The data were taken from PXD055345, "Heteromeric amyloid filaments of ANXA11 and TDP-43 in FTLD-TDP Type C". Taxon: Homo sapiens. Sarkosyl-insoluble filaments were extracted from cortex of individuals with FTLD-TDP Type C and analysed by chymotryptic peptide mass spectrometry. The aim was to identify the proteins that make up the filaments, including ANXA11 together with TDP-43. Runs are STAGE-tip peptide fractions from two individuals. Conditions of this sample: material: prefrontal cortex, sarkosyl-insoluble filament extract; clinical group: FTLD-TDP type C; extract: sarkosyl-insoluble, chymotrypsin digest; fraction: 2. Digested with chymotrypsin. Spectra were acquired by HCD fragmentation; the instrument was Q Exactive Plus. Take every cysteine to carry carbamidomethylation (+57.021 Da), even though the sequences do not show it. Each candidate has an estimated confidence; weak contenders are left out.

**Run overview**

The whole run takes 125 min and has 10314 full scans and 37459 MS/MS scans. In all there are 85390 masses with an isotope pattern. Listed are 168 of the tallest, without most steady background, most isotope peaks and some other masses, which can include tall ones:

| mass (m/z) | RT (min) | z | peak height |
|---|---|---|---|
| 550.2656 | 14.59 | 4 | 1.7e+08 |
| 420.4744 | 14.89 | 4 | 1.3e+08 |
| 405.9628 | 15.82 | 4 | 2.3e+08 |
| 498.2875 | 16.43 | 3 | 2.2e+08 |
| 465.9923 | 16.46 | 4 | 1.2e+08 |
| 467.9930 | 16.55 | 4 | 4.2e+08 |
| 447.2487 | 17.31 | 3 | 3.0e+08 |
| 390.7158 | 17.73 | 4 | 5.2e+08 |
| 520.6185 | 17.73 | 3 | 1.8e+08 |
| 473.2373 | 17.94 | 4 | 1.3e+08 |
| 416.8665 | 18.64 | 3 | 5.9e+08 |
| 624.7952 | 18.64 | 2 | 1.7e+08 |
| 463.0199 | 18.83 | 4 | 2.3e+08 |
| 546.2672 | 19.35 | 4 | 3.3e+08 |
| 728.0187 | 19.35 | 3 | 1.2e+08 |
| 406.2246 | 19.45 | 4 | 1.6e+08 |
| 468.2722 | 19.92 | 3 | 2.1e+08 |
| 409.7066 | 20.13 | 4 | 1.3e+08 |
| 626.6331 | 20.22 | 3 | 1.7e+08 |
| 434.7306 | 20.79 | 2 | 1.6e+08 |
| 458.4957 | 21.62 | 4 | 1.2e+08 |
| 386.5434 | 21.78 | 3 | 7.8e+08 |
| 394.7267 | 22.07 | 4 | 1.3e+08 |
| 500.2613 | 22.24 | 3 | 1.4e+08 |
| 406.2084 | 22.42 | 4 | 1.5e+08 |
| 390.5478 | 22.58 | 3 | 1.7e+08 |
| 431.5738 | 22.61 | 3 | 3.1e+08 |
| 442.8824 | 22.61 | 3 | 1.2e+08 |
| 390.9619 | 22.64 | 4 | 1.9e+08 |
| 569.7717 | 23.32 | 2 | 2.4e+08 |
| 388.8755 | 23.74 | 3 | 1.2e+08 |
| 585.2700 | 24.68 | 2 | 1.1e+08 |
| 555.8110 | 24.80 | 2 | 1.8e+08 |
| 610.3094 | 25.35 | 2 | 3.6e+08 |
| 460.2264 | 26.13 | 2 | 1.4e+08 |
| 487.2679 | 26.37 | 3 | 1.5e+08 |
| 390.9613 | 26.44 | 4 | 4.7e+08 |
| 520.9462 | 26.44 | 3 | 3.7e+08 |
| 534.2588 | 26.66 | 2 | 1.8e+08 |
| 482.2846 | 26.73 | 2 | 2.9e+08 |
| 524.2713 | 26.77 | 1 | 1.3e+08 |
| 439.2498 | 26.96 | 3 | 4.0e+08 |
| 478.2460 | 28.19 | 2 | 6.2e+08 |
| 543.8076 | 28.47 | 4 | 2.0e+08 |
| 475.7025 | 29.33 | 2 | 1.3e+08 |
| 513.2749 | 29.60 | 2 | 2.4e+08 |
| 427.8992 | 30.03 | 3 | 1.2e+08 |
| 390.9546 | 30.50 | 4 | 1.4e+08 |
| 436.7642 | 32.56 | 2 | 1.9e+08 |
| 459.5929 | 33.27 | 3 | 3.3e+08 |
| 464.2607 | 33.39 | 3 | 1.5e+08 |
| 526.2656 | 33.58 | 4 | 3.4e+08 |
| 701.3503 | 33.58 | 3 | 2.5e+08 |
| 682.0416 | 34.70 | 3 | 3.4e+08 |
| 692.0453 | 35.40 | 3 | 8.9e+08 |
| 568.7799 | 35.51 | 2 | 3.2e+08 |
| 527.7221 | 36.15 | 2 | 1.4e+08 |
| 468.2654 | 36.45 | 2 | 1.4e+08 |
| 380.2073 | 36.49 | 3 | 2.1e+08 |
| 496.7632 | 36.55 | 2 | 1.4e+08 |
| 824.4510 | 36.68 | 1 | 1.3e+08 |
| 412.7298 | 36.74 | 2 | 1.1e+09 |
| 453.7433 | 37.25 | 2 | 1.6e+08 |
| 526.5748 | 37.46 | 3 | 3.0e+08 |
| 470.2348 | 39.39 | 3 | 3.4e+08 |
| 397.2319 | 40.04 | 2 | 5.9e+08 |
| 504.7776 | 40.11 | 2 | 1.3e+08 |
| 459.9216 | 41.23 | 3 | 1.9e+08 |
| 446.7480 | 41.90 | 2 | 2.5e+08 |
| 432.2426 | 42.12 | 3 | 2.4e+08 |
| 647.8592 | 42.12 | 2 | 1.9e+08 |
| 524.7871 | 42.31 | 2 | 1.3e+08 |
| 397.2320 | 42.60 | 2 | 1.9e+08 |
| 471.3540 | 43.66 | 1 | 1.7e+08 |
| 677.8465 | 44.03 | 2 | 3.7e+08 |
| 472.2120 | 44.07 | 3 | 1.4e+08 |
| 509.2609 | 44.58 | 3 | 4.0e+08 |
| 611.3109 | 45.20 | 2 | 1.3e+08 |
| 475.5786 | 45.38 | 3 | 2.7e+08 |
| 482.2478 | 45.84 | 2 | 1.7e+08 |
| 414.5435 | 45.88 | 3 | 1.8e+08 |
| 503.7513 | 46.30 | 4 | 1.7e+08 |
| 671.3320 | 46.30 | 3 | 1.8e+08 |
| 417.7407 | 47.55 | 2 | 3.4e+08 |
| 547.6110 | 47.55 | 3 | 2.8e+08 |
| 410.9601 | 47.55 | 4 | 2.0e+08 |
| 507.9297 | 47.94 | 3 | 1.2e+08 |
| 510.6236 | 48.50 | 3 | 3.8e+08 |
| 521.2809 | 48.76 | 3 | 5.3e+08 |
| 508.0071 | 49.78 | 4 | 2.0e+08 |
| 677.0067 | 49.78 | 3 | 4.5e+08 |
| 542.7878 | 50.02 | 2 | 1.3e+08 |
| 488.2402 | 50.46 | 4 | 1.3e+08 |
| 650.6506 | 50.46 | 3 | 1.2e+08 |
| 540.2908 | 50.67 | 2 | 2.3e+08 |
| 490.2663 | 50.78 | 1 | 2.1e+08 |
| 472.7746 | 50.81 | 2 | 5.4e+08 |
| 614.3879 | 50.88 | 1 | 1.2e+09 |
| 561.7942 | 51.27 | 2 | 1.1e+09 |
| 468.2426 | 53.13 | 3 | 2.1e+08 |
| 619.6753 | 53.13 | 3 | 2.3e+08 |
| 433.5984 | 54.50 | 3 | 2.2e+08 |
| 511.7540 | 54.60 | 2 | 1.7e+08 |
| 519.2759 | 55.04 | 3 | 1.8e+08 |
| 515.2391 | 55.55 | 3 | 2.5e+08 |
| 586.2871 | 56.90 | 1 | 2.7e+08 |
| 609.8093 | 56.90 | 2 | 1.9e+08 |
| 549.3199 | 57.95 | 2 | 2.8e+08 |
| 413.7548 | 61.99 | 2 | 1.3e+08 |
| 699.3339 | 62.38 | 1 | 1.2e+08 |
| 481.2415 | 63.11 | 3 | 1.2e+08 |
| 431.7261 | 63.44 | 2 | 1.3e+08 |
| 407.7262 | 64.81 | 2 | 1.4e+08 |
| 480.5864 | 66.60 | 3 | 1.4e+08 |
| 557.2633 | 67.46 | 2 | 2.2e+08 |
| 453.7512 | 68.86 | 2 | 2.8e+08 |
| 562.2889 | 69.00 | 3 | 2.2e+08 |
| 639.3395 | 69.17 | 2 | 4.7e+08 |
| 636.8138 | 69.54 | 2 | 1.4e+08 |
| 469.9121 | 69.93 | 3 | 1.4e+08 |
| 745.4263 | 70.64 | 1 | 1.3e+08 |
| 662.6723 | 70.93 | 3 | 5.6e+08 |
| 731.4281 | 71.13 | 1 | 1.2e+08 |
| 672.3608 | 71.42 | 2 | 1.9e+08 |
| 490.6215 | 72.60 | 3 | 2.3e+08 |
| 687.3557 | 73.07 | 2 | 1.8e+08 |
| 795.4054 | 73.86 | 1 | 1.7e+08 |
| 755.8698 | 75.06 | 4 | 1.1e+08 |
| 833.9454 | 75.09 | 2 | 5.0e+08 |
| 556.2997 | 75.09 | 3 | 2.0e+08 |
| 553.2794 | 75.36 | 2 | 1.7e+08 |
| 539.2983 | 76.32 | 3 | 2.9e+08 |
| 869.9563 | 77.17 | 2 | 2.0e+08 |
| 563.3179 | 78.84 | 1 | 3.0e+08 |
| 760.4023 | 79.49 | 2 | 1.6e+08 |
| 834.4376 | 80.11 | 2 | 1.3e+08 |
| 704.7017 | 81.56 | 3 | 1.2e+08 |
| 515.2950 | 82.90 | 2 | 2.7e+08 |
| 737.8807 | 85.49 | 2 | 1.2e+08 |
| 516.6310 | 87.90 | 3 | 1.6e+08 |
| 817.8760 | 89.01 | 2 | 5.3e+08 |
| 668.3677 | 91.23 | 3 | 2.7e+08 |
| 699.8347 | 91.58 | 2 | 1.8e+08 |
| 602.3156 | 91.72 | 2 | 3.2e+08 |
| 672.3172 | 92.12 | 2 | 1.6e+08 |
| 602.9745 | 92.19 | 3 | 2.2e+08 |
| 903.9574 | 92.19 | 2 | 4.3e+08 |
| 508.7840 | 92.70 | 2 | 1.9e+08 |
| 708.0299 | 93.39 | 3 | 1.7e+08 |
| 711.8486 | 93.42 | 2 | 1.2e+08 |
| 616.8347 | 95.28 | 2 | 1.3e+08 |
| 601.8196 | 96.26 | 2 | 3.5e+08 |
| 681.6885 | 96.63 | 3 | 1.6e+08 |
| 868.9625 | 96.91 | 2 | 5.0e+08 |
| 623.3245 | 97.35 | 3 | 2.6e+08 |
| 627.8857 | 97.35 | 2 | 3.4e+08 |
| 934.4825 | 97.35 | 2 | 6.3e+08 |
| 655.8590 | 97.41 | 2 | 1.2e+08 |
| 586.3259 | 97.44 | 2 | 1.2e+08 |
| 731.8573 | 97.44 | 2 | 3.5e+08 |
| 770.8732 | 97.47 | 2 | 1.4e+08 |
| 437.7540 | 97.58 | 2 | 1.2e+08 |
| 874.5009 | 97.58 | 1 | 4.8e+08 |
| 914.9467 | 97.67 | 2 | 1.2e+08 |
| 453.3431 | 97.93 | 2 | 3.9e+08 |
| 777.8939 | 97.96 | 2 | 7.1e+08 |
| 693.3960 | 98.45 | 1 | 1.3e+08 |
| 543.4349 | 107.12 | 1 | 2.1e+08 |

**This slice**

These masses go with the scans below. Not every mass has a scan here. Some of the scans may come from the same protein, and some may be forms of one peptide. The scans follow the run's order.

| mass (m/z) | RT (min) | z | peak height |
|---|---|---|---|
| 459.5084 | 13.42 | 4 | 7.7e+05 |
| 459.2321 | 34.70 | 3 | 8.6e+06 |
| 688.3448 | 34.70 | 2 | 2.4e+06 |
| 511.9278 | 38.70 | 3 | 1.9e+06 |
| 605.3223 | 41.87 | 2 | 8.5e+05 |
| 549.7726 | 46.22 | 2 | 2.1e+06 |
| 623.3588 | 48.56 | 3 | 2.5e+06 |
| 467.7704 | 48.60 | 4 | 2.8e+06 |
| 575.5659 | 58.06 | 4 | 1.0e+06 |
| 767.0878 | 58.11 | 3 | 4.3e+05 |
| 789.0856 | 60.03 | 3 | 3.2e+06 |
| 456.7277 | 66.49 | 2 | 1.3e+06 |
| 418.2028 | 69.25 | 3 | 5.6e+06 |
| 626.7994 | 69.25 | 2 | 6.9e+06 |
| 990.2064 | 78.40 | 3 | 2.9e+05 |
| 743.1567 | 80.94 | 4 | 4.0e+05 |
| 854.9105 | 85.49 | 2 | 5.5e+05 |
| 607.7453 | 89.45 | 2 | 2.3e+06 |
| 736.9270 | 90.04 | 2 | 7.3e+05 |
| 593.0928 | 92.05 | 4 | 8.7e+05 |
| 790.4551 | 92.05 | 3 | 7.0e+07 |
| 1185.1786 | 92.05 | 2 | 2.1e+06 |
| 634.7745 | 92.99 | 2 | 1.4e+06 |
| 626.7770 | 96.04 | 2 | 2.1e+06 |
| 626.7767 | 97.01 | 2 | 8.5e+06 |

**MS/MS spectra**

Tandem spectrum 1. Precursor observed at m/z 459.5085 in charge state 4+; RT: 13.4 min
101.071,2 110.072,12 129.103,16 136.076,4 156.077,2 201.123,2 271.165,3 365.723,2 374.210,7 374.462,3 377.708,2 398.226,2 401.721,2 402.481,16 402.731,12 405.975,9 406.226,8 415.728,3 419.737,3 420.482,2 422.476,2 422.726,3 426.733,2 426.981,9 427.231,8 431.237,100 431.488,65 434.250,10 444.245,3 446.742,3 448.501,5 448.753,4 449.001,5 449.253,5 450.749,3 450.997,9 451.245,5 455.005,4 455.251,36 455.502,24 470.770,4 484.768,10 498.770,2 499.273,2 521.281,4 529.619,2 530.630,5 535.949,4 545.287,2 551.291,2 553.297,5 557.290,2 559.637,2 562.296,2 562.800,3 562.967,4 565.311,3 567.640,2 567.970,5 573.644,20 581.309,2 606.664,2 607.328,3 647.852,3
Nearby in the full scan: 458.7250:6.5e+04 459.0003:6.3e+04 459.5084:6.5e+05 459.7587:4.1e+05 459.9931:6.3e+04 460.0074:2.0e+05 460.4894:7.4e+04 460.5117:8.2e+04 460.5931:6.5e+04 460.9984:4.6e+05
Peptide call: VERRGLQEHQRGRTL
Match confidence: fairly high
Source protein: Mitochondrial inner membrane protein Mpv17 (MPV17, P39210)
Labelled peaks:
* 455.25 = p-NH3⁴⁺
* 455.50 = p-NH3⁴⁺ M+1
* 402.48 = y13⁴⁺
* 402.73 = y13⁴⁺ M+1
* 110.07 = H immonium
* 434.25 = y7²⁺
* 484.77 = b8²⁺
* 553.30 = b9²⁺
* 455.01 = p-H2O⁴⁺
* 271.17 = b4²⁺
* 562.80 = y9²⁺
* 647.85 = y11²⁺
* 101.07 = Q immonium
* 499.27 = y8²⁺ M+1
* 201.12 = a2
* 498.77 = y8²⁺
* 365.72 = y6²⁺
* 581.31 = b5-NH3

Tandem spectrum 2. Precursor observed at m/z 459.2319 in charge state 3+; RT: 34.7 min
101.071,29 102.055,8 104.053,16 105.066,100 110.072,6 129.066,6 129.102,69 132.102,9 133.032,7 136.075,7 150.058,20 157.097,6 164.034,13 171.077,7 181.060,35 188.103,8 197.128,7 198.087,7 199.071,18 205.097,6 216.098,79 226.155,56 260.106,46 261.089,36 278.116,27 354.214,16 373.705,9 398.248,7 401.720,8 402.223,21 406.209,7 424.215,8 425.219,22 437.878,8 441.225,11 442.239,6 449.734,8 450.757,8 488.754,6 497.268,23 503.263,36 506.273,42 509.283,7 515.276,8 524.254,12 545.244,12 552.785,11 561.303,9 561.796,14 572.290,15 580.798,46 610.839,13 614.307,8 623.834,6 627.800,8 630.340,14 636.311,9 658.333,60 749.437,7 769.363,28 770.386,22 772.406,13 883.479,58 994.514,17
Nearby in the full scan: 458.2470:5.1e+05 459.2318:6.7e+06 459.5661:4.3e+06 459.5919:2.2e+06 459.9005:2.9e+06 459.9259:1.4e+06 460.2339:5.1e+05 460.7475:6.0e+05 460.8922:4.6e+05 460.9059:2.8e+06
Peptide call: SQLQRMEPKQM
Match confidence: high
Source protein: Acyl-coenzyme A thioesterase 8 (ACOT8, O14734)
Labelled peaks:
* 216.10 = b2
* 260.11 = y2-H2O
* 580.80 = y9²⁺
* 503.26 = y4
* 261.09 = y2-NH3
* 101.07 = Q immonium
* 278.12 = y2
* 150.06 = y1
* 199.07 = b2-NH3
* 354.21 = int. PKQ
* 104.05 = M immonium
* 572.29 = y9-NH3²⁺
* 524.25 = y8²⁺
* 636.31 = y10-NH3²⁺
* 102.06 = E immonium
* 188.10 = a2
* 406.21 = y3
* 398.25 = int. LQR
* 198.09 = b2-H2O

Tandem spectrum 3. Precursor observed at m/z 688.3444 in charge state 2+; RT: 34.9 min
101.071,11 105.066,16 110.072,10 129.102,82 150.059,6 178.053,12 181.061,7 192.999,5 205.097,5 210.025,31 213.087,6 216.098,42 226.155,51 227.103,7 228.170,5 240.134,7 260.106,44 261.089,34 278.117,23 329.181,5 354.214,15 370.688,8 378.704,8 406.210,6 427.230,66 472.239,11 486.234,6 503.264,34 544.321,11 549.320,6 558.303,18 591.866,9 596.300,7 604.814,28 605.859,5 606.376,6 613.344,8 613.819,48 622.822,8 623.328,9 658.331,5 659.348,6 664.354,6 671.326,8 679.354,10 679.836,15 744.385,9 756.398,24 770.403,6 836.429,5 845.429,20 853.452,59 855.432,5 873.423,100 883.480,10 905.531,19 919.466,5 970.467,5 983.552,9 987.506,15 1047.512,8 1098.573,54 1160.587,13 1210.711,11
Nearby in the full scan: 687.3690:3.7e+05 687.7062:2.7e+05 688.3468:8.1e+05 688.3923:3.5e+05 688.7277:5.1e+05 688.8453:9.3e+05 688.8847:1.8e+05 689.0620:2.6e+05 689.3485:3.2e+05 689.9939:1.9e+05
Same neutral mass as scan 2, at another charge and at about the same time. Shared peaks include scan 2's b2, y1, y2, y3 and y4.
Peptide call: SQLQRMEPKQM
Match confidence: high
Source protein: Acyl-coenzyme A thioesterase 8 (ACOT8, O14734)
Labelled peaks:
* 873.42 = b7
* 1098.57 = b9
* 613.82 = b10²⁺
* 260.11 = y2-H2O
* 216.10 = b2
* 503.26 = y4
* 261.09 = y2-NH3
* 604.81 = b10-H2O²⁺
* 278.12 = y2
* 845.43 = a7
* 679.84 = p-NH3²⁺
* 354.21 = int. PKQ
* 1160.59 = y9
* 101.07 = Q immonium
* 744.39 = b6
* 1047.51 = y8
* 613.34 = b5
* 150.06 = y1
* 486.23 = y4-NH3
* 406.21 = y3
* 329.18 = b3
* 970.47 = b8

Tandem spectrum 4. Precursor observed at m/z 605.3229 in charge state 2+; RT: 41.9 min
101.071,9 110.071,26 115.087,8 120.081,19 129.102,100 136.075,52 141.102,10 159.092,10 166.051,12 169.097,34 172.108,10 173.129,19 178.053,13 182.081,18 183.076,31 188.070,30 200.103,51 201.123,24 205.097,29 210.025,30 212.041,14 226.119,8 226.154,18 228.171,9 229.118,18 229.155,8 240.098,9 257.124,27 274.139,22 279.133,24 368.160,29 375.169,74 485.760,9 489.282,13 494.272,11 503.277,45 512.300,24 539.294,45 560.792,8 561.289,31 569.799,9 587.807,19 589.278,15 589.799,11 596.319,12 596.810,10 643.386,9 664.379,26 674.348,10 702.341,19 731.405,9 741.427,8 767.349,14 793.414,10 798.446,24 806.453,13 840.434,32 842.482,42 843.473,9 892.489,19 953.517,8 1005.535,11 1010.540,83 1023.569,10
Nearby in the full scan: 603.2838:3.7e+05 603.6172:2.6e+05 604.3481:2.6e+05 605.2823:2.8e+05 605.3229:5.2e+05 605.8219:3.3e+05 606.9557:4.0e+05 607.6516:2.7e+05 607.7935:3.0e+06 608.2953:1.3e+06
Peptide call: AQGISRTKYW
Match confidence: high
Source protein: Citrate synthase, mitochondrial (CS, O75390)
Labelled peaks:
* 1010.54 = y8
* 136.08 = Y immonium
* 200.10 = b2
* 503.28 = b9²⁺
* 842.48 = b8
* 840.43 = y6
* 183.08 = b2-NH3
* 561.29 = y9-NH3²⁺
* 368.16 = y2
* 205.10 = y1
* 257.12 = b3
* 596.32 = p-H2O²⁺
* 494.27 = b9-H2O²⁺
* 172.11 = a2
* 159.09 = W immonium
* 596.81 = p-NH3²⁺
* 101.07 = Q immonium
* 240.10 = b3-NH3
* 569.80 = y9²⁺
* 953.52 = y7
* 560.79 = y9-H2O²⁺

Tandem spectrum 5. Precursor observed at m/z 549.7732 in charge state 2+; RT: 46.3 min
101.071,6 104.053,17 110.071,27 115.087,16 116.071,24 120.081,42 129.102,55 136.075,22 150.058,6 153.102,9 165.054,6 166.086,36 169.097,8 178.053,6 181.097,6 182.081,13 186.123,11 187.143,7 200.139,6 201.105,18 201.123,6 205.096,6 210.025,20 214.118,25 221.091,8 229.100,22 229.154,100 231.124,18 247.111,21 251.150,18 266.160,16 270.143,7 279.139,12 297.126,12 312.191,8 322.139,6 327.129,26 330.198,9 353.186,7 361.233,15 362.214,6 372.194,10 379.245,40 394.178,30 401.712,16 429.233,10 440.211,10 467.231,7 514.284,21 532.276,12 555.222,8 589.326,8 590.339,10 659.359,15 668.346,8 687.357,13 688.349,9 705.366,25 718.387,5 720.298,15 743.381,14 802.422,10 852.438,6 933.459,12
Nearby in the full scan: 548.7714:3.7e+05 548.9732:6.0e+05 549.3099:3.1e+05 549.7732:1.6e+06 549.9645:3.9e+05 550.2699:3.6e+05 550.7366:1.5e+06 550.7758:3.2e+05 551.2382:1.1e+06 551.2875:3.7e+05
Peptide call: KHLPNDPMF
Match confidence: high
Source protein: Citrate synthase, mitochondrial (CS, O75390)
Labelled peaks:
* 120.08 = F immonium
* 379.25 = b3
* 166.09 = y1
* 394.18 = y3
* 110.07 = H immonium
* 327.13 = int. PND
* 705.37 = b6
* 104.05 = M immonium
* 266.16 = b2
* 401.71 = b7²⁺
* 361.23 = b3-H2O
* 720.30 = y6
* 687.36 = b6-H2O
* 297.13 = y2
* 933.46 = b8
* 802.42 = b7
* 440.21 = int. LPND
* 590.34 = b5
* 555.22 = int. PNDPM
* 353.19 = b6²⁺
* 467.23 = b8²⁺
* 362.21 = b3-NH3

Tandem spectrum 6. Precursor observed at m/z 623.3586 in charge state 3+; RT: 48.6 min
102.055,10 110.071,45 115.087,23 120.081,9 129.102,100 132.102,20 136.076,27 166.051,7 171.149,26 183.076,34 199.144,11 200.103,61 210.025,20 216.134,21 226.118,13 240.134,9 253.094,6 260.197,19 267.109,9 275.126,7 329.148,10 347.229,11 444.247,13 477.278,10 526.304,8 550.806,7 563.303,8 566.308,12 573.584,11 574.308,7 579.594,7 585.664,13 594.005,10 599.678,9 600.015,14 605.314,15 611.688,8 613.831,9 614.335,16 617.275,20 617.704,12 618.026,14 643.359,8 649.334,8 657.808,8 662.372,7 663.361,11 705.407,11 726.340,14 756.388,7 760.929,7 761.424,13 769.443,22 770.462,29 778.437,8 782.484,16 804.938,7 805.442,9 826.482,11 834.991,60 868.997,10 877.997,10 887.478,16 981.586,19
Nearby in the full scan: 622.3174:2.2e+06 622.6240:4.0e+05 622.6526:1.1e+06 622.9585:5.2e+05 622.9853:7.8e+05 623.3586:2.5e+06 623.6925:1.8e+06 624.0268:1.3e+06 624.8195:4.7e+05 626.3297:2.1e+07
Peptide call: AQEGVIRVKPQVSESKL
Match confidence: high
Source protein: Acyl-coenzyme A thioesterase 8 (ACOT8, O14734)
Labelled peaks:
* 200.10 = b2
* 834.99 = y15²⁺
* 183.08 = b2-NH3
* 770.46 = y14²⁺
* 132.10 = y1
* 260.20 = y2
* 981.59 = b9
* 887.48 = y8
* 600.02 = y16³⁺ M+1
* 761.42 = b14²⁺
* 444.25 = y8²⁺
* 347.23 = y3
* 102.06 = E immonium
* 329.15 = b3
* 599.68 = y16³⁺
* 805.44 = b15²⁺ M+1
* 563.30 = y5
* 804.94 = b15²⁺
* 662.37 = y6

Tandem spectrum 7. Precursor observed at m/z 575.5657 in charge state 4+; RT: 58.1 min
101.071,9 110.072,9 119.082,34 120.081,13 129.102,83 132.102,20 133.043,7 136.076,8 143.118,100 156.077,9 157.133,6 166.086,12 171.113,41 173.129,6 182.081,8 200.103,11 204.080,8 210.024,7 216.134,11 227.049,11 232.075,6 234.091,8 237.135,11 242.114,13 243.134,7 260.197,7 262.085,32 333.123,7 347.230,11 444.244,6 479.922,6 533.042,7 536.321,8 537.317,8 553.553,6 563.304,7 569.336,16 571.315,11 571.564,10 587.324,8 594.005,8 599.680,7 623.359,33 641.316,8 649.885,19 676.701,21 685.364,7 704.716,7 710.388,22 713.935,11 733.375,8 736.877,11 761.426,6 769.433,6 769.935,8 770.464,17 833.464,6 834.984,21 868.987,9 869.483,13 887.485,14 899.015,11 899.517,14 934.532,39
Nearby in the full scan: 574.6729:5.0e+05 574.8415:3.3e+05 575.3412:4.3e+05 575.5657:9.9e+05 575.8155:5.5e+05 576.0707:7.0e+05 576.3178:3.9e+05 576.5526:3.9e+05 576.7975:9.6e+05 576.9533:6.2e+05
Compared with scan 6, the neutral mass is about 431.18 Da heavier. The peaks in common include scan 6's y2, y3, y5, y8, y8²⁺, y14²⁺, y15²⁺ and y16³⁺.
Peptide call: AVTCAQEGVIRVKPQVSESKL
Match confidence: high
Source protein: Acyl-coenzyme A thioesterase 8 (ACOT8, O14734)
Labelled peaks:
* 143.12 = a2
* 171.11 = b2
* 934.53 = y17²⁺
* 623.36 = y17³⁺
* 262.09 = int. TC
* 710.39 = y19³⁺
* 676.70 = y18³⁺
* 834.98 = y15²⁺
* 132.10 = y1
* 770.46 = y14²⁺
* 887.49 = y8
* 899.52 = y16²⁺ M+1
* 899.02 = y16²⁺
* 571.32 = p-NH3⁴⁺
* 200.10 = int. AQ
* 347.23 = y3
* 216.13 = int. SK
* 571.56 = p-NH3⁴⁺ M+1
* 101.07 = Q immonium
* 234.09 = int. TC-CO
* 204.08 = int. CA-CO
* 533.04 = y19⁴⁺
* 563.30 = y5
* 599.68 = y16³⁺
* 333.12 = int. TCA
* 133.04 = C(cam) immonium
* 260.20 = y2
* 232.08 = int. CA
* 444.24 = y8²⁺

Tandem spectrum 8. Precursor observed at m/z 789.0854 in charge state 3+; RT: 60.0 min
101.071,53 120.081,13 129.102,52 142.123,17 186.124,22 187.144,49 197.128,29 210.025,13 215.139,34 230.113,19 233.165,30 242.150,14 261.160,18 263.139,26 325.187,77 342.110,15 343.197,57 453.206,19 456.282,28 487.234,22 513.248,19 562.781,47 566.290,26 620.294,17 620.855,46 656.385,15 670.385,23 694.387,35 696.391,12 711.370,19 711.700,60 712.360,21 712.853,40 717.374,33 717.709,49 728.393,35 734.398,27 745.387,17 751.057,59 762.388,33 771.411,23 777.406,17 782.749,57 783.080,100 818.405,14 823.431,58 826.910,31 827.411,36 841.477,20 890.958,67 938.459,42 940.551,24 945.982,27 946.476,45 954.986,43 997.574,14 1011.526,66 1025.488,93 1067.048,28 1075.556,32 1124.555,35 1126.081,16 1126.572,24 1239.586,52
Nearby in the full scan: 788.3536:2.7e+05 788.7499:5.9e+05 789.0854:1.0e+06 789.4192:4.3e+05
Peptide call: LTQLQKEVGKDVSDEKLRDY as its M+1 isotope
Match confidence: high
Source protein: Citrate synthase, mitochondrial (CS, O75390)
Labelled peaks:
* 783.08 = p-NH3³⁺
* 1025.49 = y8
* 325.19 = b3-H2O
* 890.96 = y15²⁺
* 1011.53 = y17²⁺
* 751.06 = y19³⁺
* 823.43 = y6
* 782.75 = p-H2O³⁺
* 343.20 = b3
* 101.07 = Q immonium
* 1239.59 = y10
* 187.14 = a2
* 717.71 = y18³⁺ M+1
* 562.78 = y9²⁺
* 946.48 = y16-NH3²⁺
* 954.99 = y16²⁺
* 938.46 = y7
* 712.85 = y12²⁺
* 827.41 = b15-NH3²⁺
* 1124.56 = y9
* 694.39 = y5
* 215.14 = b2
* 717.37 = y18³⁺
* 762.39 = y13²⁺
* 1075.56 = y18²⁺
* 826.91 = y14²⁺
* 197.13 = b2-H2O
* 456.28 = b4
* 1067.05 = y18-NH3²⁺
* 945.98 = y16-H2O²⁺
* 566.29 = y4
* 940.55 = b8
* 771.41 = b14²⁺
* 670.39 = b12²⁺
* 186.12 = int. GK
* 841.48 = b7
* 453.21 = y3
* 513.25 = y8²⁺
* 230.11 = int. TQ
* 620.29 = y10²⁺
* 1126.08 = y19²⁺
* 242.15 = int. QL
* 997.57 = b9

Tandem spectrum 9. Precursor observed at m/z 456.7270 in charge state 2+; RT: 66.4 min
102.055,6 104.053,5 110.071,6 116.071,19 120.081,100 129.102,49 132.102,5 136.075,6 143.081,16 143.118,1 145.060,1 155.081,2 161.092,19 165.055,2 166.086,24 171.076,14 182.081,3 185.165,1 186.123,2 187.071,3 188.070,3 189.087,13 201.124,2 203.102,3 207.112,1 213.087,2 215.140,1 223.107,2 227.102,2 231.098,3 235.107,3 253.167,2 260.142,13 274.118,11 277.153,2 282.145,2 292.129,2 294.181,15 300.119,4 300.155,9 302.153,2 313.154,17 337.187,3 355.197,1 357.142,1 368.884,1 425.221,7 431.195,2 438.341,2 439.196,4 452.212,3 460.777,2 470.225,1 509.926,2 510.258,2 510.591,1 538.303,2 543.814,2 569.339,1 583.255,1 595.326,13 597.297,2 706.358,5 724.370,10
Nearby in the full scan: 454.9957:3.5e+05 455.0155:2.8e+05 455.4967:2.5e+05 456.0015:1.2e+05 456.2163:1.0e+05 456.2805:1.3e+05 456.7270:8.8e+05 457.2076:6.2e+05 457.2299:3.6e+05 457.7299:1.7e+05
Peptide call: STEGLMKF
Match confidence: high
Source protein: Citrate synthase, mitochondrial (CS, O75390)
Labelled peaks:
* 120.08 = F immonium
* 166.09 = y1
* 161.09 = a2
* 294.18 = y2
* 171.08 = b2-H2O
* 189.09 = b2
* 260.14 = int. MK
* 595.33 = y5
* 724.37 = y6
* 300.16 = int. EGL
* 425.22 = y3
* 102.06 = E immonium
* 104.05 = M immonium
* 706.36 = y6-H2O
* 300.12 = b3-H2O
* 203.10 = int. TE-CO
* 187.07 = int. EG
* 231.10 = int. TE
* 277.15 = y2-NH3
* 213.09 = int. TE-H2O
* 538.30 = y4
* 282.15 = int. EGL-H2O
* 302.15 = int. GLM
* 431.20 = int. EGLM
* 470.23 = b5-H2O
* 357.14 = b4-H2O

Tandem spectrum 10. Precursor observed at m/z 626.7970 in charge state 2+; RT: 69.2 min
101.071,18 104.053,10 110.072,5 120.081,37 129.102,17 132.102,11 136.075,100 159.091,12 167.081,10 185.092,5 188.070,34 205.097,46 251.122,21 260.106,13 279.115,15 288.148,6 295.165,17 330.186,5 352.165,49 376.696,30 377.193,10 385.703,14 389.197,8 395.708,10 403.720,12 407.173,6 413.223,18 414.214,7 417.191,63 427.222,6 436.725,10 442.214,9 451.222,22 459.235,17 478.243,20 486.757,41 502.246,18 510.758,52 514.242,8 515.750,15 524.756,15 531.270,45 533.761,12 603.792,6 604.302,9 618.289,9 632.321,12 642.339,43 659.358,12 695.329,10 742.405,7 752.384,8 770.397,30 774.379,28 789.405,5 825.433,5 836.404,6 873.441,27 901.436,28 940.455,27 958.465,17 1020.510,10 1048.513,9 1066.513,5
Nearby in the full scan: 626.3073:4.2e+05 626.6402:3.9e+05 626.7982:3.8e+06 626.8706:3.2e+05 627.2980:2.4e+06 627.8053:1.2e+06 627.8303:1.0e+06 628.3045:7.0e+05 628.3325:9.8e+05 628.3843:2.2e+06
Peptide call: RMEPKQMFW
Match confidence: fairly high
Source protein: Acyl-coenzyme A thioesterase 8 (ACOT8, O14734)
Labelled peaks:
* 417.19 = b3
* 352.17 = y2
* 205.10 = y1
* 642.34 = b5
* 120.08 = F immonium
* 376.70 = b6-H2O²⁺
* 770.40 = b6
* 901.44 = b7
* 873.44 = a7
* 451.22 = b7²⁺
* 251.12 = int. MF-CO
* 101.07 = Q immonium
* 524.76 = b8²⁺
* 279.12 = int. MF
* 515.75 = b8-H2O²⁺
* 385.70 = b6²⁺
* 260.11 = int. QM
* 159.09 = W immonium
* 632.32 = int. PKQMF
* 104.05 = M immonium
* 1020.51 = a8
* 618.29 = p-NH3²⁺
* 1048.51 = b8
* 442.21 = b7-H2O²⁺
* 514.24 = b4
* 389.20 = a3
* 752.38 = b6-H2O
* 742.41 = a6
* 288.15 = b2
* 407.17 = int. QMF
* 836.40 = y6

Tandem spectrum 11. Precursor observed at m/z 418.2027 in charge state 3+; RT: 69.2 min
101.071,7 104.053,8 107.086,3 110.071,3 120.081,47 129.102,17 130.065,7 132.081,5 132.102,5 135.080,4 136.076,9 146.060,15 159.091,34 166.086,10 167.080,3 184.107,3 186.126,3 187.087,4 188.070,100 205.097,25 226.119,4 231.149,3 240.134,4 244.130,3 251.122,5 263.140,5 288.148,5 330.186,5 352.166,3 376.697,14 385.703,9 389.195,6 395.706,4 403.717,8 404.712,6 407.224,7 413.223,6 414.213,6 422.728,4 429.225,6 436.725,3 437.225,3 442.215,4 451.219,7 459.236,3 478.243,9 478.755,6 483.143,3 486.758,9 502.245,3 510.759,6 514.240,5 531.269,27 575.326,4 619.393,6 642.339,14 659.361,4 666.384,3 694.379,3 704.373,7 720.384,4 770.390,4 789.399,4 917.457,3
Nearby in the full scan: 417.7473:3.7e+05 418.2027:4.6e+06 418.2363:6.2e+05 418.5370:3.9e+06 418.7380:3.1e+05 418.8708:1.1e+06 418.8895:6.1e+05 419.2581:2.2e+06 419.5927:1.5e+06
Same neutral mass as scan 10, at another charge and at about the same time. Shared peaks include scan 10's b2, b4, b5, b6, b6²⁺, b7²⁺, y1 and y2.
Peptide call: RMEPKQMFW
Match confidence: high
Source protein: Acyl-coenzyme A thioesterase 8 (ACOT8, O14734)
Labelled peaks:
* 120.08 = F immonium
* 159.09 = W immonium
* 205.10 = y1
* 642.34 = b5
* 376.70 = b6-H2O²⁺
* 385.70 = b6²⁺
* 104.05 = M immonium
* 451.22 = b7²⁺
* 101.07 = Q immonium
* 389.20 = a3
* 514.24 = b4
* 288.15 = b2
* 770.39 = b6
* 187.09 = y1-H2O
* 442.22 = b7-H2O²⁺
* 352.17 = y2

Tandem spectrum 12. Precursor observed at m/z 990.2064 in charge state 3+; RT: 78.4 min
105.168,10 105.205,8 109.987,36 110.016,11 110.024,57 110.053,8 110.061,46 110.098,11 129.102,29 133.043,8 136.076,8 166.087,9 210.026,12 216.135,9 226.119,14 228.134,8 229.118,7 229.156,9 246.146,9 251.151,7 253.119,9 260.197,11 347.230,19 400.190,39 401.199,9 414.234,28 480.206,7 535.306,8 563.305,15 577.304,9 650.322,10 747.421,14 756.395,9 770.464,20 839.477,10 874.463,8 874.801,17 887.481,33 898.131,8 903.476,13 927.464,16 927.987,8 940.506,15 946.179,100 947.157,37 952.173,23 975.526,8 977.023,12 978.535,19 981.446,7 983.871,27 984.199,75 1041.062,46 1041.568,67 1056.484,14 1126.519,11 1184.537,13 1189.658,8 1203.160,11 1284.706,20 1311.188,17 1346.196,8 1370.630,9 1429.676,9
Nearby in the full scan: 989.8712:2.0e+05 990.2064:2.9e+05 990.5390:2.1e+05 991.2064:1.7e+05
Peptide call: RQDGVLAVTCAQEGVIRVKPQVSESKL as its M+1 isotope
Match confidence: fairly high
Source protein: Acyl-coenzyme A thioesterase 8 (ACOT8, O14734)
Labelled peaks:
* 984.20 = p-NH3³⁺
* 1041.57 = b19²⁺ M+1
* 1041.06 = b19²⁺
* 400.19 = b3
* 887.48 = y8
* 983.87 = p-H2O³⁺
* 770.46 = y14²⁺
* 1284.71 = y24²⁺
* 347.23 = y3
* 1311.19 = b24²⁺
* 563.31 = y5
* 940.51 = b9
* 977.02 = b18²⁺
* 1203.16 = b22²⁺
* 260.20 = y2
* 650.32 = b12²⁺
* 839.48 = b8
* 577.30 = b11-H2O²⁺
* 133.04 = C(cam) immonium
* 1346.20 = b25-NH3²⁺

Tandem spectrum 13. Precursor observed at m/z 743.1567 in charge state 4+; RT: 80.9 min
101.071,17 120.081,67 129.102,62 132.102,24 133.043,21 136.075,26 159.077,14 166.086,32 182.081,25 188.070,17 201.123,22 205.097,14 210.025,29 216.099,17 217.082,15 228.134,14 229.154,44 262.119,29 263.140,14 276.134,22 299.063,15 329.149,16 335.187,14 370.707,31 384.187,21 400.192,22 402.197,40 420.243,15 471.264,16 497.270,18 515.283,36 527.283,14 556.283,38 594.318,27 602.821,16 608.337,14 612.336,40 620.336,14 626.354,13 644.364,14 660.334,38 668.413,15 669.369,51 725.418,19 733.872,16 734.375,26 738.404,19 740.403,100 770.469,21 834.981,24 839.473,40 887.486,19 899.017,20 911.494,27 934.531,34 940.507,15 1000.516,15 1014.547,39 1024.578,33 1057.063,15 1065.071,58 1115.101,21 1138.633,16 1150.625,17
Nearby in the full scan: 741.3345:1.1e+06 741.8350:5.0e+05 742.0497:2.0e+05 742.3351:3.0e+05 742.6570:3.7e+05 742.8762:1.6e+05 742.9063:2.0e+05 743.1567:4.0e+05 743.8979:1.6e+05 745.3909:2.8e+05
Peptide call: RQDGVLAVTCAQEGVIRVKPQVSESKL as its M+2 isotope
Match confidence: fairly high
Source protein: Acyl-coenzyme A thioesterase 8 (ACOT8, O14734)
Labelled peaks:
* 740.40 = b7
* 1065.07 = y19²⁺
* 669.37 = b6
* 839.47 = b8
* 1014.55 = y18²⁺
* 556.28 = b5
* 934.53 = y17²⁺
* 370.71 = b7²⁺
* 132.10 = y1
* 834.98 = y15²⁺
* 400.19 = b3
* 133.04 = C(cam) immonium
* 770.47 = y14²⁺
* 899.02 = y16²⁺
* 738.40 = p-NH3⁴⁺
* 887.49 = y8
* 101.07 = Q immonium
* 940.51 = b9
* 420.24 = b8²⁺
* 335.19 = b6²⁺
* 644.36 = y6-H2O

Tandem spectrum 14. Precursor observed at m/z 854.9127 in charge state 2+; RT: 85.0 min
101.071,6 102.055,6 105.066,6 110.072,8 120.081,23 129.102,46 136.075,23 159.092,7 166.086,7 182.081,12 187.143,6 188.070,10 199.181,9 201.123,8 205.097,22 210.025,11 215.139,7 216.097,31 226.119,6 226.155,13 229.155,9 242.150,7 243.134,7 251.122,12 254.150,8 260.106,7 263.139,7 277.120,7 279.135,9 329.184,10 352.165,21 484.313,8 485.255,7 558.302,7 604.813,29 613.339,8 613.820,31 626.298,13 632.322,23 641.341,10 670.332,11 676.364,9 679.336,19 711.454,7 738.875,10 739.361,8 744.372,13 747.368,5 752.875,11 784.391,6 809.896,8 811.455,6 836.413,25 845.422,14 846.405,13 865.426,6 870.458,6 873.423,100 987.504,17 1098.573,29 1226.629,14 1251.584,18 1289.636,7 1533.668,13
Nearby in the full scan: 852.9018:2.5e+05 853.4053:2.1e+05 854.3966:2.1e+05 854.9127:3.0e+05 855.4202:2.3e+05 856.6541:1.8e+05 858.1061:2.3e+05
Compared with scan 3, the neutral mass is about 333.14 Da heavier. Recurring here: that scan's b2, b3, b5, b6, b7, b9 and b10²⁺. Moved by the same mass: that scan's y3 to 739.36 (y5 here), y4 to 836.41 (y6 here).
Peptide call: SQLQRMEPKQMFW
Match confidence: fairly high
Source protein: Acyl-coenzyme A thioesterase 8 (ACOT8, O14734)
Labelled peaks:
* 873.42 = b7
* 216.10 = b2
* 613.82 = b10²⁺
* 1098.57 = b9
* 604.81 = b10-H2O²⁺
* 836.41 = y6
* 120.08 = F immonium
* 632.32 = int. PKQMF
* 205.10 = y1
* 352.17 = y2
* 679.34 = b11²⁺
* 1226.63 = b10
* 845.42 = a7
* 226.16 = int. PK
* 846.41 = p-NH3²⁺
* 744.37 = b6
* 670.33 = b11-H2O²⁺
* 752.88 = b12²⁺
* 329.18 = b3
* 613.34 = b5
* 739.36 = y5
* 485.26 = int. PKQM
* 242.15 = int. QL
* 159.09 = W immonium
* 260.11 = int. QM
* 102.06 = E immonium
* 101.07 = Q immonium
* 747.37 = y11²⁺

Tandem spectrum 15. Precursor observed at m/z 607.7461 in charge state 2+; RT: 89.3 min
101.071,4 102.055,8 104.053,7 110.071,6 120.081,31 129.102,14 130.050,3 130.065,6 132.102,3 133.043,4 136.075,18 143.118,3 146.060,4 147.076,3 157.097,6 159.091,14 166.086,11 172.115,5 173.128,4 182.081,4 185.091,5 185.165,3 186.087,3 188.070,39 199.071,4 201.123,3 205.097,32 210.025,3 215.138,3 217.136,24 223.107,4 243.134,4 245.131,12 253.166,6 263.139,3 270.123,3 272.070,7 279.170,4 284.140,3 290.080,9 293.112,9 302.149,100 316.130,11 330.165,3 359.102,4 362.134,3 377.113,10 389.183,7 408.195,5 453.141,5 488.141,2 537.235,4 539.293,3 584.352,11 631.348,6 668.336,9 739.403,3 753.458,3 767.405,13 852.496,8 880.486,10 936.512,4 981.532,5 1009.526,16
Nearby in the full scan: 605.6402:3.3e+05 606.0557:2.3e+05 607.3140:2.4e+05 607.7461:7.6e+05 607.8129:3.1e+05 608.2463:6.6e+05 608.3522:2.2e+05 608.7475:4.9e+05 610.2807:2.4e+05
Peptide call: MLYECESPW
Match confidence: high
Source protein: Acyl-coenzyme A thioesterase 8 (ACOT8, O14734)
Labelled peaks:
* 302.15 = y2
* 205.10 = y1
* 217.14 = a2
* 136.08 = Y immonium
* 159.09 = W immonium
* 245.13 = b2
* 377.11 = int. CES
* 102.06 = E immonium
* 104.05 = M immonium
* 389.18 = y3
* 408.20 = b3
* 453.14 = int. YEC
* 133.04 = C(cam) immonium
* 359.10 = int. CES-H2O
* 537.24 = b4
* 284.14 = y2-H2O

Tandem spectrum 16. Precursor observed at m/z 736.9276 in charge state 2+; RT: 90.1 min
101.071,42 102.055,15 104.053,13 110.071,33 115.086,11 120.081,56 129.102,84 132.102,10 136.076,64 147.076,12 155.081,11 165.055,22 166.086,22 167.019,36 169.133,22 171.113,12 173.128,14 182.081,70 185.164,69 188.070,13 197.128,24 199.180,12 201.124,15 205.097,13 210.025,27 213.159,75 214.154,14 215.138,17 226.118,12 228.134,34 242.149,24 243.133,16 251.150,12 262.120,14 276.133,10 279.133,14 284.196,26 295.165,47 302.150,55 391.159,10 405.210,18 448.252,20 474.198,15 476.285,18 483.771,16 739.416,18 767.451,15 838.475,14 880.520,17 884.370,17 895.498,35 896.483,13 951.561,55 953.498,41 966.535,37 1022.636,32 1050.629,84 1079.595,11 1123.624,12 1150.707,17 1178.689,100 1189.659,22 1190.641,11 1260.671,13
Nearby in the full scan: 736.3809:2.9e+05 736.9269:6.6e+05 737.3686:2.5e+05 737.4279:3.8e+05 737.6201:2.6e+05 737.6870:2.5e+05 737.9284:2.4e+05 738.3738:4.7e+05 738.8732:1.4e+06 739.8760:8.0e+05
Peptide call: VLAPTRELAVQIY
Match confidence: high
Source protein: ATP-dependent RNA helicase DDX3X (DDX3X, O00571) (or a close relative)
Labelled peaks:
* 1178.69 = b11
* 1050.63 = b10
* 213.16 = b2
* 182.08 = y1
* 185.16 = a2
* 136.08 = Y immonium
* 951.56 = b9
* 295.17 = y2
* 101.07 = Q immonium
* 1022.64 = a10
* 284.20 = b3
* 1189.66 = y10
* 405.21 = y3-H2O
* 476.29 = b9²⁺
* 880.52 = b8
* 102.06 = E immonium

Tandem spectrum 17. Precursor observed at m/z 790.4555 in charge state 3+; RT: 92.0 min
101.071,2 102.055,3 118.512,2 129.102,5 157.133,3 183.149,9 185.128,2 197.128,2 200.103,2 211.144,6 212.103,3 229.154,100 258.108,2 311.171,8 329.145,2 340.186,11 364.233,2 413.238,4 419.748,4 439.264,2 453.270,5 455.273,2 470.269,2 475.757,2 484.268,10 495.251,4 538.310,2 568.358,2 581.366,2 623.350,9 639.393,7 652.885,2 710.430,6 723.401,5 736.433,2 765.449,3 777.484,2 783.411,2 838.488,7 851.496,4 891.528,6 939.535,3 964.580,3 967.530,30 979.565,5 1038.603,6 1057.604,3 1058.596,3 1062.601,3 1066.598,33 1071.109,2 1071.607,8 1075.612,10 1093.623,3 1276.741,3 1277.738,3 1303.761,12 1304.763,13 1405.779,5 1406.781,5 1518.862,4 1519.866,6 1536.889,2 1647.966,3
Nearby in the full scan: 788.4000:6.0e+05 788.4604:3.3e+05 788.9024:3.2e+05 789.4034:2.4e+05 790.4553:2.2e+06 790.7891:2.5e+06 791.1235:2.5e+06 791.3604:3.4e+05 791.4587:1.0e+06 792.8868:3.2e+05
Peptide call: ALNRIAAQEVPIEIKPVNPSPL
Match confidence: high
Source protein: Acyl-coenzyme A thioesterase 8 (ACOT8, O14734)
Labelled peaks:
* 229.15 = y2
* 1066.60 = b10
* 967.53 = b9
* 1304.76 = y12 M+1
* 1303.76 = y12
* 340.19 = int. PIE
* 1075.61 = y10-H2O
* 484.27 = b9²⁺
* 311.17 = int. PVN
* 639.39 = b6
* 838.49 = b8
* 710.43 = b7
* 1519.87 = b14 M+1
* 1038.60 = a10
* 211.14 = y2-H2O
* 1406.78 = b13 M+1
* 723.40 = y7
* 453.27 = int. PIEI
* 1405.78 = b13
* 419.75 = b8²⁺
* 413.24 = y4
* 1518.86 = b14
* 851.50 = y8
* 1093.62 = y10
* 939.54 = a9
* 102.06 = E immonium
* 1062.60 = b20-NH3²⁺
* 1277.74 = b12 M+1
* 212.10 = int. NP
* 964.58 = y9
* 157.13 = a2
* 1276.74 = b12
* 581.37 = int. PIEIK
* 258.11 = int. QE
* 538.31 = y10-H2O²⁺
* 200.10 = int. AQ
* 568.36 = b5
* 329.15 = int. AQE
* 455.27 = b4
* 197.13 = int. VP
* 1071.11 = b20²⁺
* 185.13 = b2
* 101.07 = Q immonium
* 439.26 = int. KPVN
* 475.76 = b9-NH3²⁺

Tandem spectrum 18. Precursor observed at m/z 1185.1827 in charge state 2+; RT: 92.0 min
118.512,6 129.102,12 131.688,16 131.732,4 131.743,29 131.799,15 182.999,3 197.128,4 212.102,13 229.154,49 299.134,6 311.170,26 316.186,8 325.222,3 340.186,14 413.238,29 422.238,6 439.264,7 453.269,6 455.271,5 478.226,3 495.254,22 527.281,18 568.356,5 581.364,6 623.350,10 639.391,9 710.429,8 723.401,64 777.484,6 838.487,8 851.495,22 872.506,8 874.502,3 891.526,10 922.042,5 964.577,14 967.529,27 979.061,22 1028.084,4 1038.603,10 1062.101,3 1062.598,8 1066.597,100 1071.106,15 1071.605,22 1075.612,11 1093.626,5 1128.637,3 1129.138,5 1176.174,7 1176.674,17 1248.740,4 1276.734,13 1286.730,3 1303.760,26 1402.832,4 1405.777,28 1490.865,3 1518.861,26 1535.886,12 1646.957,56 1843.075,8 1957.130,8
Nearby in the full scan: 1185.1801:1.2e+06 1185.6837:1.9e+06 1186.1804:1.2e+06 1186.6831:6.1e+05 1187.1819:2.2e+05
Same neutral mass as scan 17, in a different charge state and at about the same time. Shared peaks include scan 17's b20²⁺, y2, y4, y7, y8, y9, y10 and y12.
Peptide call: ALNRIAAQEVPIEIKPVNPSPL
Match confidence: high
Source protein: Acyl-coenzyme A thioesterase 8 (ACOT8, O14734)
Labelled peaks:
* 1066.60 = b10
* 723.40 = y7
* 1646.96 = b15
* 229.15 = y2
* 413.24 = y4
* 1405.78 = b13
* 967.53 = b9
* 1518.86 = b14
* 1303.76 = y12
* 311.17 = int. PVN
* 979.06 = b18²⁺
* 1071.61 = b20²⁺ M+1
* 851.50 = y8
* 495.25 = int. PVNPS
* 527.28 = y5
* 1176.67 = p-NH3²⁺
* 1071.11 = b20²⁺
* 964.58 = y9
* 340.19 = int. PIE
* 1276.73 = b12
* 212.10 = int. NP
* 1075.61 = y10-H2O
* 1038.60 = a10
* 639.39 = b6
* 316.19 = y3
* 710.43 = b7
* 1062.60 = b20-NH3²⁺
* 1957.13 = b18
* 838.49 = b8
* 1843.08 = b17
* 872.51 = b16²⁺
* 1176.17 = p-H2O²⁺
* 439.26 = int. KPVN
* 453.27 = int. PIEI
* 581.36 = int. PIEIK
* 299.13 = int. NPS
* 922.04 = b17²⁺
* 1093.63 = y10
* 455.27 = b4
* 568.36 = b5
* 197.13 = int. VP
* 1402.83 = y13
* 1248.74 = a12
* 1490.87 = a14
* 1286.73 = y12-NH3
* 1062.10 = b20-H2O²⁺
* 325.22 = int. KPV

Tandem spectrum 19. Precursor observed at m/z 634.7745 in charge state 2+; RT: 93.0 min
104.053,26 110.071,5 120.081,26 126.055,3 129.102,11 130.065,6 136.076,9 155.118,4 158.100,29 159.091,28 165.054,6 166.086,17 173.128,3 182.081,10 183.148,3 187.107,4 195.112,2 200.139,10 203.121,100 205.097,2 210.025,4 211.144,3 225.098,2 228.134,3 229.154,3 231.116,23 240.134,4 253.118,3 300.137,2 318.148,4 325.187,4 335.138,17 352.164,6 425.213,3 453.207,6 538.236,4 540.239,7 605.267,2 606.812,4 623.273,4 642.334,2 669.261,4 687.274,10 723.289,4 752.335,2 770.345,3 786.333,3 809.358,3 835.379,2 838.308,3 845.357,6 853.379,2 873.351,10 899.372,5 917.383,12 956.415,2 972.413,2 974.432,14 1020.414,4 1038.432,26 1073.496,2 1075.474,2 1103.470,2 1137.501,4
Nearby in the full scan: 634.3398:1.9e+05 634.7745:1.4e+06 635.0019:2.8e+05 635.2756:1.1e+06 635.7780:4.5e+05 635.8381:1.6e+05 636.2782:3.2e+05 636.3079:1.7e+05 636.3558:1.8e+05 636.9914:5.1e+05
Peptide call: MVSLDHSM(ox)WF
Match confidence: high
Source protein: Acyl-coenzyme A thioesterase 8 (ACOT8, O14734)
Labelled peaks:
* 203.12 = a2
* 159.09 = W immonium
* 1038.43 = y8
* 120.08 = F immonium
* 104.05 = M immonium
* 231.12 = b2
* 166.09 = y1
* 974.43 = y8-CH4SO
* 917.38 = b8
* 352.16 = y2
* 453.21 = int. SLDH
* 110.07 = H immonium
* 899.37 = b8-H2O
* 723.29 = y5
* 318.15 = b3
* 1137.50 = y9
* 187.11 = int. VS
* 1020.41 = y8-H2O
* 770.35 = b7
* 838.31 = y6
* 1075.47 = a9
* 300.14 = b3-H2O
* 1103.47 = b9
* 1073.50 = y9-CH4SO
* 225.10 = int. HS
* 752.34 = b7-H2O
* 853.38 = b8-CH4SO

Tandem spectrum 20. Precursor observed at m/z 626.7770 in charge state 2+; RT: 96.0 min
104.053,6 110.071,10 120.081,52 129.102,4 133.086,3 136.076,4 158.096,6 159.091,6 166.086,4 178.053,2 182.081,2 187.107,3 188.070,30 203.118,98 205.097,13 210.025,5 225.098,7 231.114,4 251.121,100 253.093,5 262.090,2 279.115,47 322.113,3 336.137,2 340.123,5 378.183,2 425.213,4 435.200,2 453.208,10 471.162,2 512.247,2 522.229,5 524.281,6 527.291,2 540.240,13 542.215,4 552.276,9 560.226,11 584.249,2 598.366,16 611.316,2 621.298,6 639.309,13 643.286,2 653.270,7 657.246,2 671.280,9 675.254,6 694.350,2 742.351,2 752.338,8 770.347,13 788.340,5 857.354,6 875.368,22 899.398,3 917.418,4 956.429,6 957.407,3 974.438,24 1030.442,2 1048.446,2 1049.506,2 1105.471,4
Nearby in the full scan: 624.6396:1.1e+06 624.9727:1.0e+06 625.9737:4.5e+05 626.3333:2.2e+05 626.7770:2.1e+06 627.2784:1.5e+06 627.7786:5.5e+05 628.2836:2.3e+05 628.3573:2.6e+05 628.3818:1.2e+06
Peptide call: FMVSLDHSMW
Match confidence: high
Source protein: Acyl-coenzyme A thioesterase 8 (ACOT8, O14734)
Labelled peaks:
* 251.12 = a2
* 120.08 = F immonium
* 279.12 = b2
* 974.44 = y8
* 875.37 = y7
* 205.10 = y1
* 560.23 = y4
* 110.07 = H immonium
* 453.21 = int. SLDH
* 225.10 = int. HS
* 956.43 = y8-H2O
* 675.25 = y5
* 104.05 = M immonium
* 857.35 = y7-H2O
* 159.09 = W immonium
* 253.09 = int. DH
* 340.12 = int. DHS
* 788.34 = y6
* 1105.47 = y9
* 917.42 = b8
* 231.11 = int. MV
* 542.22 = y4-H2O
* 322.11 = int. DHS-H2O
* 187.11 = int. VS
* 899.40 = b8-H2O
* 378.18 = b3
* 471.16 = int. DHSM
* 336.14 = y2
* 1030.44 = b9-H2O
* 657.25 = y5-H2O

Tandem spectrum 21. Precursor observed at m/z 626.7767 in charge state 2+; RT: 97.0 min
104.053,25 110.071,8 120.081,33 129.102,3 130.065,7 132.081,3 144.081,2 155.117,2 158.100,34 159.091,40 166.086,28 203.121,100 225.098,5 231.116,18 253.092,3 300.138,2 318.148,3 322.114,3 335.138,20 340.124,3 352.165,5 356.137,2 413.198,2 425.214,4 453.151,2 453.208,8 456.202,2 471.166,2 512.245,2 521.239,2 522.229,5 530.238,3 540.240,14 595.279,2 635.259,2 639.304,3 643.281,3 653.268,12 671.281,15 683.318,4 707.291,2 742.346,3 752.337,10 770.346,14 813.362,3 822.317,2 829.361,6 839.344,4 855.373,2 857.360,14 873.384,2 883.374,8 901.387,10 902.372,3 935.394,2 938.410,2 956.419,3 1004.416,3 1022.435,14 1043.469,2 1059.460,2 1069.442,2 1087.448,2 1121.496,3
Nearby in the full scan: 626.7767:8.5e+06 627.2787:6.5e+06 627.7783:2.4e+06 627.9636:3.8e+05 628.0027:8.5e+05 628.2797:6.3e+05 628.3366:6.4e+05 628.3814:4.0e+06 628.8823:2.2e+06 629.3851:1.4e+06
Compared with scan 19, this peptide measures about 16.00 Da lighter. The peaks in common include scan 19's b2, b3, b7, y1 and y2. Moved by the same mass: that scan's b8 to 901.39, y5 to 707.29, y6 to 822.32, y8 to 1022.44, y9 to 1121.50.
Peptide call: MVSLDHSMWF
Match confidence: high
Source protein: Acyl-coenzyme A thioesterase 8 (ACOT8, O14734)
Labelled peaks:
* 203.12 = a2
* 159.09 = W immonium
* 120.08 = F immonium
* 166.09 = y1
* 104.05 = M immonium
* 231.12 = b2
* 1022.44 = y8
* 770.35 = b7
* 752.34 = b7-H2O
* 901.39 = b8
* 110.07 = H immonium
* 883.37 = b8-H2O
* 453.21 = int. SLDH
* 352.17 = y2
* 225.10 = int. HS
* 683.32 = b6
* 1004.42 = y8-H2O
* 253.09 = int. DH
* 1121.50 = y9
* 340.12 = int. DHS
* 322.11 = int. DHS-H2O
* 318.15 = b3
* 471.17 = int. DHSM
* 822.32 = y6
* 300.14 = b3-H2O
* 707.29 = y5
* 356.14 = int. HSM
* 935.39 = y7
* 1069.44 = b9-H2O

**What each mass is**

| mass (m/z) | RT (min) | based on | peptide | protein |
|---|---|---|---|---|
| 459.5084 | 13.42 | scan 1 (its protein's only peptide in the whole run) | VERRGLQEHQRGRTL | MPV17 (rests on one peptide) |
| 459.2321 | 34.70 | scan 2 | SQLQRMEPKQM | ACOT8 |
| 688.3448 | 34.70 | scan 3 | SQLQRMEPKQM | ACOT8 |
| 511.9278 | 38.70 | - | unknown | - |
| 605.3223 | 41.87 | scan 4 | AQGISRTKYW | CS |
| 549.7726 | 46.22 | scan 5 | KHLPNDPMF | CS |
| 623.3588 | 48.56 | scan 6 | AQEGVIRVKPQVSESKL | ACOT8 |
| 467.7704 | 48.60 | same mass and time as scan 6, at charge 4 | AQEGVIRVKPQVSESKL | ACOT8 |
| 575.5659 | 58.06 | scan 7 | AVTCAQEGVIRVKPQVSESKL | ACOT8 |
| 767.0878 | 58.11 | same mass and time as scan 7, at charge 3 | AVTCAQEGVIRVKPQVSESKL | ACOT8 |
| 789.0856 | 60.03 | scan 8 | LTQLQKEVGKDVSDEKLRDY as its M+1 isotope | CS |
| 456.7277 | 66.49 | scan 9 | STEGLMKF | CS |
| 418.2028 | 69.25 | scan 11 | RMEPKQMFW | ACOT8 |
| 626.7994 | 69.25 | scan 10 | RMEPKQMFW | ACOT8 |
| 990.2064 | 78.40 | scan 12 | RQDGVLAVTCAQEGVIRVKPQVSESKL as its M+1 isotope | ACOT8 |
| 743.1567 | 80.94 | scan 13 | RQDGVLAVTCAQEGVIRVKPQVSESKL as its M+2 isotope | ACOT8 |
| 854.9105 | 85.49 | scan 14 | SQLQRMEPKQMFW | ACOT8 |
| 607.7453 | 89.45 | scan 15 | MLYECESPW | ACOT8 |
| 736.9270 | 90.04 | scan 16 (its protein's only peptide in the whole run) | VLAPTRELAVQIY | DDX3X (or a close relative) (rests on one peptide) |
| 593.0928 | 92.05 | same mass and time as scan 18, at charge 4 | ALNRIAAQEVPIEIKPVNPSPL | ACOT8 |
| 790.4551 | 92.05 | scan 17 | ALNRIAAQEVPIEIKPVNPSPL | ACOT8 |
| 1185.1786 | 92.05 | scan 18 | ALNRIAAQEVPIEIKPVNPSPL | ACOT8 |
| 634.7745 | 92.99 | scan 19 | MVSLDHSM(ox)WF | ACOT8 |
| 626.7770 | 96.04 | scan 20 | FMVSLDHSMW | ACOT8 |
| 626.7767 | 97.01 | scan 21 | MVSLDHSMWF | ACOT8 |

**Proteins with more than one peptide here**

- Scans 2, 3, 6, 7, 10, 11, 12, 13, 14, 15, 17, 18, 19, 20 and 21: 10 peptides of Acyl-coenzyme A thioesterase 8 (ACOT8, O14734). These scans cover residues 174-208, 251-261, 271-279 and 293-319 of its 319 residues.
- Scans 4, 5, 8 and 9: 4 peptides of Citrate synthase, mitochondrial (CS, O75390). These scans cover residues 186-195, 312-331, 366-374 and 453-460 of its 466 residues.